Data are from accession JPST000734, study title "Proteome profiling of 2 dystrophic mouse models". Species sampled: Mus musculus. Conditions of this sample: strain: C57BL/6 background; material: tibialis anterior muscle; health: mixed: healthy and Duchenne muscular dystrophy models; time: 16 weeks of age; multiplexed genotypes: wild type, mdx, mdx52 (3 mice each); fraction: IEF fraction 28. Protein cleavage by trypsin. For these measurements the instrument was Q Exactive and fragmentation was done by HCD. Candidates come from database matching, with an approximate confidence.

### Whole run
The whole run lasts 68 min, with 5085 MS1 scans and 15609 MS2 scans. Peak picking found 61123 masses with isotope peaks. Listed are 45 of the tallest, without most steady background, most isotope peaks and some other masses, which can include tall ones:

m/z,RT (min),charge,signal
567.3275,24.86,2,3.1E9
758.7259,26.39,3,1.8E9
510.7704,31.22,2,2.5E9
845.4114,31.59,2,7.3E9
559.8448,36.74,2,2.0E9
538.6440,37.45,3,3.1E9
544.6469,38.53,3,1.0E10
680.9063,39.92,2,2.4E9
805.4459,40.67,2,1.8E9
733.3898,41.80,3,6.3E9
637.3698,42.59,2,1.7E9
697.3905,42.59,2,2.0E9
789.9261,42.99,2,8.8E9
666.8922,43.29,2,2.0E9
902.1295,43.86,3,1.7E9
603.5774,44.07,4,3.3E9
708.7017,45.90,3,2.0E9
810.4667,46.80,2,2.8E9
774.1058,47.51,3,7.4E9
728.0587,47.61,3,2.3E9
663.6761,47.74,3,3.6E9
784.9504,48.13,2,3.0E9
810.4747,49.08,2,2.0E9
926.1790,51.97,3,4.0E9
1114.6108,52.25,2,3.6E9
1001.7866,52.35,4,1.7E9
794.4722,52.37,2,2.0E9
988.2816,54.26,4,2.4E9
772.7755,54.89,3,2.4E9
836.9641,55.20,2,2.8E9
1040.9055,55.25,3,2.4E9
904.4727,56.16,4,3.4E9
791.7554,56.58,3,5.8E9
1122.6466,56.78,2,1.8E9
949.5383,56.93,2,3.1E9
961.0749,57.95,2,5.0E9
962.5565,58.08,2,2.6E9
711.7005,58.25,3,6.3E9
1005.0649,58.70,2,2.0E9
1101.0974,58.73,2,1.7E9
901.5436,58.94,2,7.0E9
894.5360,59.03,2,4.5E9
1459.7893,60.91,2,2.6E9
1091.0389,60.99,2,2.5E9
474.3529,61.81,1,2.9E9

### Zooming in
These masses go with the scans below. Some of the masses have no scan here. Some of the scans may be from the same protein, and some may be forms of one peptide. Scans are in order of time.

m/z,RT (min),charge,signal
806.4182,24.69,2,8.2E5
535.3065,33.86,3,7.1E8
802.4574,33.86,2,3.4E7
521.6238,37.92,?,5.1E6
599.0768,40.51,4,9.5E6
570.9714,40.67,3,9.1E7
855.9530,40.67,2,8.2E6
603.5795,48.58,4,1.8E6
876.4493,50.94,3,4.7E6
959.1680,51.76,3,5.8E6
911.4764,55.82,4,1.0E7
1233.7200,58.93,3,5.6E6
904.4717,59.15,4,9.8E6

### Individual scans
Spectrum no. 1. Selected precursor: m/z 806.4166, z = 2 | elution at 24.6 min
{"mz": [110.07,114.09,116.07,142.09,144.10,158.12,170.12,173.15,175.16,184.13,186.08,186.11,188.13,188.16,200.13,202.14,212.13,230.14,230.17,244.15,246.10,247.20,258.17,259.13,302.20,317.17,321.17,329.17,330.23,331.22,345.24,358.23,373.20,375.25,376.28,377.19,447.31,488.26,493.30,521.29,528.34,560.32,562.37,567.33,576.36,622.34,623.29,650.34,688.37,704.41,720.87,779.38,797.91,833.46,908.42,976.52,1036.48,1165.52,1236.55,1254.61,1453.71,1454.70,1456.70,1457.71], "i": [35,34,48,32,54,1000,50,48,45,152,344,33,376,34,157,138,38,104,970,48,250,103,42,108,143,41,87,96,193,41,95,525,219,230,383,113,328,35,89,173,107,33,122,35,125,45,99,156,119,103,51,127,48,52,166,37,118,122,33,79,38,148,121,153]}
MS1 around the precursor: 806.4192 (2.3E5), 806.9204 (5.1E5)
Peptide candidates:
1. [TMT6plex]-QYEEEQEAK[TMT6plex] (99%)
Fragment annotation:
ion	m/z
tag ion	230.17
a1	330.23
b1	358.23
y1	376.28
y2	447.31
a2	493.30
b2	521.29
y3	576.36
a3	622.34
b3	650.34
y4	704.41
b4	779.38
y5	833.46
b5	908.42
b6	1036.48
b7	1165.52
b8	1236.55
y8	1254.61

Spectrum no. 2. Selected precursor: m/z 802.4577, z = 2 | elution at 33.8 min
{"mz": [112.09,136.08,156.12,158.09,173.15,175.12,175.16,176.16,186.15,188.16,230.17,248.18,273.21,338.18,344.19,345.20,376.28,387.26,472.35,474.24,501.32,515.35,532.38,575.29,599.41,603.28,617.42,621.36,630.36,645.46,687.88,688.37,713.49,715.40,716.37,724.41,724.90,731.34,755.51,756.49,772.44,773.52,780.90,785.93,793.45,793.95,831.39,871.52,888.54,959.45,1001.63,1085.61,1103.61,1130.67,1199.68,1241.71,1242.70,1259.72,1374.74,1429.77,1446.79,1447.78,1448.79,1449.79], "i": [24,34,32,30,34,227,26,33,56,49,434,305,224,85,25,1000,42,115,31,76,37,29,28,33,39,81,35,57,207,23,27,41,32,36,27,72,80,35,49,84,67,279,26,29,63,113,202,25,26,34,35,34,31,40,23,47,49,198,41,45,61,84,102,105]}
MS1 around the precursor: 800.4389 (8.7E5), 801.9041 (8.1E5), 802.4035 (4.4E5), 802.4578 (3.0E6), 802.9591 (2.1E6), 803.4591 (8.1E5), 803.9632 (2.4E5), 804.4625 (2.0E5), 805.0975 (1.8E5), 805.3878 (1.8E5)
Peptide candidates:
1. [TMT6plex]-DEEIDQLK[TMT6plex]R (99%)
Fragment annotation:
ion	m/z
imm R-17	112.09
y1-17	158.09
y1	175.12
tag ion	230.17
b1	345.20
y4^2	387.26
b2	474.24
y6^2	501.32
y2-17	515.35
y2	532.38
a3	575.29
int(QLK[TMT6plex])	599.41
b3	603.28
y8-18^2	621.36
y8^2	630.36
y3	645.46
a4	688.37
b8^2	715.40
b4	716.37
y4-18	755.51
y4-17	756.49
y4	773.52
parent-18^2	793.45
parent-17^2	793.95
b5	831.39
y5-17	871.52
y5	888.54
b6	959.45
y6	1001.63
y7	1130.67
y8-18	1241.71
y8-17	1242.70
y8	1259.72

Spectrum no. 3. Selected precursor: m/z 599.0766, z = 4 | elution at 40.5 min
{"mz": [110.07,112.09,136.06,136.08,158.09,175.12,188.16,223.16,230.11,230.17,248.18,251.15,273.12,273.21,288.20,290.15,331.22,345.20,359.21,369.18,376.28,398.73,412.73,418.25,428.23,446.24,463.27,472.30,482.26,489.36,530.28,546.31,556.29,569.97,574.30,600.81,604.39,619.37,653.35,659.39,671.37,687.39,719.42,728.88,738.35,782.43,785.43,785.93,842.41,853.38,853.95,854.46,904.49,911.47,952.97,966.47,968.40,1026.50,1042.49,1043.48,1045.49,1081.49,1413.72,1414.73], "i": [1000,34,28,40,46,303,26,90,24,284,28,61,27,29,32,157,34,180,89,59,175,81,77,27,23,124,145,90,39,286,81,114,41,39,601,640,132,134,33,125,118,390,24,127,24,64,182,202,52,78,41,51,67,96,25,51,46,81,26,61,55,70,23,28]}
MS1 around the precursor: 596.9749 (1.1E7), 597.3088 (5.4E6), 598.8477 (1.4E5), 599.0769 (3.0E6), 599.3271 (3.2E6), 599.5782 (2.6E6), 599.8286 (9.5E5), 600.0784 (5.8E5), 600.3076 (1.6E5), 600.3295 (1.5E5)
Peptide candidates:
1. [TMT6plex]-DTQLHLDD[Dehydrated]ALRGQDDLK[TMT6plex] (80%)
Fragment annotation:
ion	m/z
imm H	110.07
imm R-17	112.09
int(LH-28)	223.16
int(TQ)	230.11
tag ion	230.17
int(LH)	251.15
b1	345.20
y1	376.28
b5^2	412.73
a2	418.25
b2-18	428.23
b2	446.24
y2	489.36
a3	546.31
b3-18	556.29
b3	574.30
y3	604.39
a4	659.39
y10^2	671.37
b4	687.39
y4	719.42
y11^2	728.88
y12^2	785.43
y12^2+i	785.93
y13^2	853.95
y13^2+i	854.46
y6	904.49
b15^2	952.97

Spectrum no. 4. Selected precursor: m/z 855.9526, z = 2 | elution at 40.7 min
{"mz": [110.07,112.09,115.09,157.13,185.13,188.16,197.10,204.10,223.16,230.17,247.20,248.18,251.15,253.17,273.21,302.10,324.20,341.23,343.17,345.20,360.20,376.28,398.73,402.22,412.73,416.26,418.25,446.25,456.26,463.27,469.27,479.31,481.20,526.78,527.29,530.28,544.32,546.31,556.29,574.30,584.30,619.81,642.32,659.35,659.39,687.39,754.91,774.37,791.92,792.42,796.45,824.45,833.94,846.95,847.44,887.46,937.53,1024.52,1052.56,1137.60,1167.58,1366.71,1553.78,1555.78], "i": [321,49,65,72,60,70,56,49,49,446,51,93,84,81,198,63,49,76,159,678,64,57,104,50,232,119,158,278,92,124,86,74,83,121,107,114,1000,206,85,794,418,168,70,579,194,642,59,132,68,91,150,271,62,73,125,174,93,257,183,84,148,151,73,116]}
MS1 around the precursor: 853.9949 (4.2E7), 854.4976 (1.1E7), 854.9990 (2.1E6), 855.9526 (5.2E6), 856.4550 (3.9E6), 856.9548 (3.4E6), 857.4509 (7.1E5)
Peptide candidates:
1. [TMT6plex]-DTQLHLDDALRGQ (99%)
Fragment annotation:
ion	m/z
imm H	110.07
imm R-17	112.09
int(AL-28)	157.13
int(AL)	185.13
y2	204.10
int(LH-28)	223.16
tag ion	230.17
int(LH)	251.15
int(DDA)	302.10
int(ALR)	341.23
y3-17	343.17
b1	345.20
y3	360.20
a2	418.25
b2	446.25
y4-17	456.26
b6^2	469.27
int(HLDD)	481.20
b7^2	526.78
y5-17	527.29
y5	544.32
a3	546.31
b3-18	556.29
b3	574.30
b8^2	584.30
b9^2	619.81
y6-17	642.32
y6	659.35
a4	659.39
b4	687.39
y7	774.37
a5	796.45
b5	824.45
parent-18^2	846.95
parent-17^2	847.44
y8	887.46
b6	937.53
y9	1024.52
b7	1052.56
y10	1137.60
b8	1167.58
y12	1366.71

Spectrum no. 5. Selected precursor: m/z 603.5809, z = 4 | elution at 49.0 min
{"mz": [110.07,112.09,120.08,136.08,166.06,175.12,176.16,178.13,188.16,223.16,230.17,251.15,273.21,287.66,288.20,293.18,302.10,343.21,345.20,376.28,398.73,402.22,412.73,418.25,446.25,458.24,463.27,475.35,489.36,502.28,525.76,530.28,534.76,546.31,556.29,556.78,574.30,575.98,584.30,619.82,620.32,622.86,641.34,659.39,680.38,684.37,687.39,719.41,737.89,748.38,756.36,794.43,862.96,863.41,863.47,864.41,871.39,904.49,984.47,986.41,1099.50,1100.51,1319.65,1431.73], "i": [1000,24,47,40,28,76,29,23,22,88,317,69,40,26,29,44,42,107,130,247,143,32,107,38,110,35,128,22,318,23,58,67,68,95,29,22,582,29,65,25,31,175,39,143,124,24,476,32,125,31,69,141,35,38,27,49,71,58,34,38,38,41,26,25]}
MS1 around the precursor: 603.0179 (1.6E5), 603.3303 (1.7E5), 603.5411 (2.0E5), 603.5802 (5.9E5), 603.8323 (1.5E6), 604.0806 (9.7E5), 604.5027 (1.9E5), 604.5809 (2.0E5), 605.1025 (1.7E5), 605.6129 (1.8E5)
Against scan 4, the neutral mass is about 700.40 Da heavier. The peaks in common include scan 4's b1, b2, b3, b4, b8^2 and b9^2. Moved by the same mass: that scan's y2 to 904.49 (y6 here).
Peptide candidates:
1. [TMT6plex]-DTQLHLDDALRGQDDLK[TMT6plex] (99%)
Fragment annotation:
ion	m/z
imm H	110.07
imm R-17	112.09
int(LH-28)	223.16
tag ion	230.17
int(LH)	251.15
int(DDA)	302.10
b1	345.20
y1	376.28
b5^2	412.73
a2	418.25
b2	446.25
y2	489.36
a3	546.31
b3-18	556.29
b3	574.30
b8^2	584.30
b9^2	619.82
b9^2+i	620.32
y9^2	622.86
a4	659.39
y10^2	680.38
b4	687.39
y4	719.41
y11^2	737.89
y12^2	794.43
y13^2	862.96
y6	904.49

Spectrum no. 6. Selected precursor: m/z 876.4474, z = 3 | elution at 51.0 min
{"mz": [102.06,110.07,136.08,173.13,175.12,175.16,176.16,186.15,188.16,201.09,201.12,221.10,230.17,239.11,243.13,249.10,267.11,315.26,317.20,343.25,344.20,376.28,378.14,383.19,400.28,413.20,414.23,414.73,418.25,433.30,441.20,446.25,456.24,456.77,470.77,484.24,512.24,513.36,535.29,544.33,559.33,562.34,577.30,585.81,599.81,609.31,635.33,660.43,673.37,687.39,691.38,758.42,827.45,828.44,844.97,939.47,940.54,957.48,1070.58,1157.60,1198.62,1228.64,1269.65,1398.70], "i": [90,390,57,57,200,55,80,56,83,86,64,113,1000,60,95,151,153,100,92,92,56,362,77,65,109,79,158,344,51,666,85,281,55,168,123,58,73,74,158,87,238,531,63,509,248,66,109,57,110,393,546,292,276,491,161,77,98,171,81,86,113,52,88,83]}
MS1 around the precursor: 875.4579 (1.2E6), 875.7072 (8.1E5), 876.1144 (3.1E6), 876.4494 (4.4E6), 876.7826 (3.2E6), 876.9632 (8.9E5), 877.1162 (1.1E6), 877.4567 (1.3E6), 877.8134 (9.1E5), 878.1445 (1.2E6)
Peptide candidates: unidentified

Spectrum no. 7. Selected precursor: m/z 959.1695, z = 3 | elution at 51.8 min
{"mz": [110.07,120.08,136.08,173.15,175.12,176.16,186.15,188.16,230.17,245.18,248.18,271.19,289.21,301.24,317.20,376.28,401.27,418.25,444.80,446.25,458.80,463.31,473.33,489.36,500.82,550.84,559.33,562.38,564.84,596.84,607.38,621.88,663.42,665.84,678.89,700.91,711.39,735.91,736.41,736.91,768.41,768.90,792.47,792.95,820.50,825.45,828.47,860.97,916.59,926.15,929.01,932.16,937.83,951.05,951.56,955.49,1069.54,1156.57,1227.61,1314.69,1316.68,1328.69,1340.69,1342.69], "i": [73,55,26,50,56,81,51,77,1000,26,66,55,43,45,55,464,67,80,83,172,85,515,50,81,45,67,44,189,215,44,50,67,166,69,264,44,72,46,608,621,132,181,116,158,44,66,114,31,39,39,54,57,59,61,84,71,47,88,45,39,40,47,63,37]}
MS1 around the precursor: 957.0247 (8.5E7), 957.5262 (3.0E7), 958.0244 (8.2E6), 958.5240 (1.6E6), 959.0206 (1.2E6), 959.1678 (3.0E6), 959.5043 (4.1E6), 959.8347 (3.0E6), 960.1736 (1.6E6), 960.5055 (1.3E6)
Peptide candidates:
1. [TMT6plex]-SELK[TMT6plex]M[Oxidation]EIDDLASNM[Dioxidation]ETVSK[TMT6plex] (90%)
Fragment annotation:
ion	m/z
tag ion	230.17
a1	289.21
b1	317.20
y1	376.28
a2	418.25
b2	446.25
b4^2	458.80
y2	463.31
b3	559.33
y3	562.38
b6^2	596.84
y4	663.42
b9^2	768.41
b9^2+i	768.90
y5	792.47
b4	916.59
parent-64^3	937.83
y6	955.49
y7	1069.54
y8	1156.57
y9	1227.61
y10	1340.69

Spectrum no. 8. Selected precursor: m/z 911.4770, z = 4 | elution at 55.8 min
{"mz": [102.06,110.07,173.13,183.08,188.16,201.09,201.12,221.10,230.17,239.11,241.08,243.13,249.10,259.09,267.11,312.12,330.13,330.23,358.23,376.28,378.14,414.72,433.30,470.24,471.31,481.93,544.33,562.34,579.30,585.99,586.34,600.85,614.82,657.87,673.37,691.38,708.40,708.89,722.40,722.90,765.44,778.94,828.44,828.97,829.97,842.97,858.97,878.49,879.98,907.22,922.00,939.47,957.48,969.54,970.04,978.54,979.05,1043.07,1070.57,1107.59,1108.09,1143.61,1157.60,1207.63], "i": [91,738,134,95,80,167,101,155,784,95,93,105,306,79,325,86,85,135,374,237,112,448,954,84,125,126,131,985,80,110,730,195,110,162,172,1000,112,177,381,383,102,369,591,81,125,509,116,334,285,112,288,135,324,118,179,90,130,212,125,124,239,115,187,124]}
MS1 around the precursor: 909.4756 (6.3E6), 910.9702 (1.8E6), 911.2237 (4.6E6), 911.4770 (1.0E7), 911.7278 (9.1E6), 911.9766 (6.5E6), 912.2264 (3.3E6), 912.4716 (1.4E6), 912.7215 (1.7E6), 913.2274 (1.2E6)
Peptide candidates:
1. [TMT6plex]-QIDQEK[TMT6plex]SELQASLE[Methyl]E[Methyl]AEASLEHEEGK[TMT6plex] (55%)
2. [TMT6plex]-QIDQEK[TMT6plex]SELQASLE[Methyl]EAE[Methyl]ASLEHEEGK[TMT6plex] (10%)
3. [TMT6plex]-QIDQEK[TMT6plex]SELQASLEE[Methyl]AE[Methyl]ASLEHEEGK[TMT6plex] (10%)
Fragment annotation under the best match:
ion	m/z
imm E	102.06
imm H	110.07
int(SL-28)	173.13
int(AE-18)	183.08
int(AE)	201.09
int(SL)	201.12
tag ion	230.17
int(EH-28)	239.11
int(EE-18)	241.08
int(EL)	243.13
int(EH-18)	249.10
int(EE)	259.09
int(EH)	267.11
a1	330.23
b1	358.23
y1	376.28
y5^2	414.72
y2	433.30
y6-18^2	470.24
b2	471.31
y3-18	544.33
y3	562.34
y8^2	579.30
b3	586.34
b6^2	600.85
y9^2	614.82
y4-18	673.37
y4	691.38
b8^2	708.89
b9^2	765.44
y5	828.44
parent-17^4	907.22
y6-18	939.47
y6	957.48
y7	1070.57
b15^2	1108.09
b16^2	1143.61
y8	1157.60

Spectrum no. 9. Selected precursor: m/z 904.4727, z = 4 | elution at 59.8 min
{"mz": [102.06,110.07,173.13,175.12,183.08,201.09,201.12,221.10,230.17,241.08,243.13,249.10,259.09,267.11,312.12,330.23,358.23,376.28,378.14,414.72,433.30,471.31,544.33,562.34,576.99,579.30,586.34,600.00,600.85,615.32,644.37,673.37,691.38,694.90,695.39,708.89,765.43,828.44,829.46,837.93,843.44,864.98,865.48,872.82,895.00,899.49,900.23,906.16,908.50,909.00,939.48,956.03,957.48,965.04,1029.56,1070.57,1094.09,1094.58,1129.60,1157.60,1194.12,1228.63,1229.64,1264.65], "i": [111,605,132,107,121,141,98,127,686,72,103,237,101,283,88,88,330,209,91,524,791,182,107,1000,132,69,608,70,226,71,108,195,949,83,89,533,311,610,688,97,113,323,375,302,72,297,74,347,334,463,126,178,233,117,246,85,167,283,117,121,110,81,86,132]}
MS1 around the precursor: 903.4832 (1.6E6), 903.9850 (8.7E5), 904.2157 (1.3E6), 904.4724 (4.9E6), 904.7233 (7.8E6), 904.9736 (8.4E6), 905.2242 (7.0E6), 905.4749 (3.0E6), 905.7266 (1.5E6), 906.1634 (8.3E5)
Peptide candidates:
1. [TMT6plex]-QIDQEK[TMT6plex]SELQASLEEAEASLEHEEGK[TMT6plex] (99%)
Fragment annotation:
ion	m/z
imm E	102.06
imm H	110.07
int(SL-28)	173.13
int(EA-18)	183.08
int(EA)	201.09
int(SL)	201.12
tag ion	230.17
int(EE-18)	241.08
int(EL)	243.13
int(EH-18)	249.10
int(EE)	259.09
int(EH)	267.11
a1	330.23
b1	358.23
y1	376.28
y5^2	414.72
y2	433.30
b2	471.31
y3-18	544.33
y3	562.34
y8^2	579.30
b3	586.34
b6^2	600.85
b7^2	644.37
y4-18	673.37
y4	691.38
b8^2	708.89
b9^2	765.43
y5	828.44
b10^2	829.46
b5	843.44
b11^2	864.98
b11^2+i	865.48
b12-18^2	899.49
b12^2	908.50
b12^2+i	909.00
y6-18	939.48
b13-18^2	956.03
y6	957.48
b13^2	965.04
b14^2	1029.56
y7	1070.57
b15^2	1094.09
b15^2+i	1094.58
b16^2	1129.60
y8	1157.60
b17^2	1194.12
y9	1228.63
b18^2	1229.64
b19-17^2	1264.65

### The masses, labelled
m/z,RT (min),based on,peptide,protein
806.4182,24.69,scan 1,[TMT6plex]-QYEEEQEAK[TMT6plex],Myh4 (or a close relative)
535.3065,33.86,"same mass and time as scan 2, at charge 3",[TMT6plex]-DEEIDQLK[TMT6plex]R,Myh4 (or a close relative)
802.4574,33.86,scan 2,[TMT6plex]-DEEIDQLK[TMT6plex]R,Myh4 (or a close relative)
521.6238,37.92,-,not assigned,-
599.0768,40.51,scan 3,[TMT6plex]-DTQLHLDD[Dehydrated]ALRGQDDLK[TMT6plex] (uncertain),"Myh4, if the peptide is right"
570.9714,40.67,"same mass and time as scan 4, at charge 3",[TMT6plex]-DTQLHLDDALRGQ,Myh4 (or a close relative)
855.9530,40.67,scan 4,[TMT6plex]-DTQLHLDDALRGQ,Myh4 (or a close relative)
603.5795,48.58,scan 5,[TMT6plex]-DTQLHLDDALRGQDDLK[TMT6plex],Myh4
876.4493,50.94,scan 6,not assigned,-
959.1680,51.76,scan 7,[TMT6plex]-SELK[TMT6plex]M[Oxidation]EIDDLASNM[Dioxidation]ETVSK[TMT6plex],Myh4
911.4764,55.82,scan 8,[TMT6plex]-QIDQEK[TMT6plex]SELQASLE[Methyl]E[Methyl]AEASLEHEEGK[TMT6plex] (uncertain),"Myh4, if the peptide is right"
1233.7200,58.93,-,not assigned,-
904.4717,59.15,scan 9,[TMT6plex]-QIDQEK[TMT6plex]SELQASLEEAEASLEHEEGK[TMT6plex],Myh4

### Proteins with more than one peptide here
- Scans 1, 2, 4, 5, 7 and 9: 6 peptides of Myosin-4 (Myh4, Q5SX39). These scans cover residues 1226-1244, 1350-1358, 1536-1561, 1584-1592 and 1656-1672 of its 1939 residues. 3 of the peptides could also come from a close relative. Scans 3 and 8 may belong here too.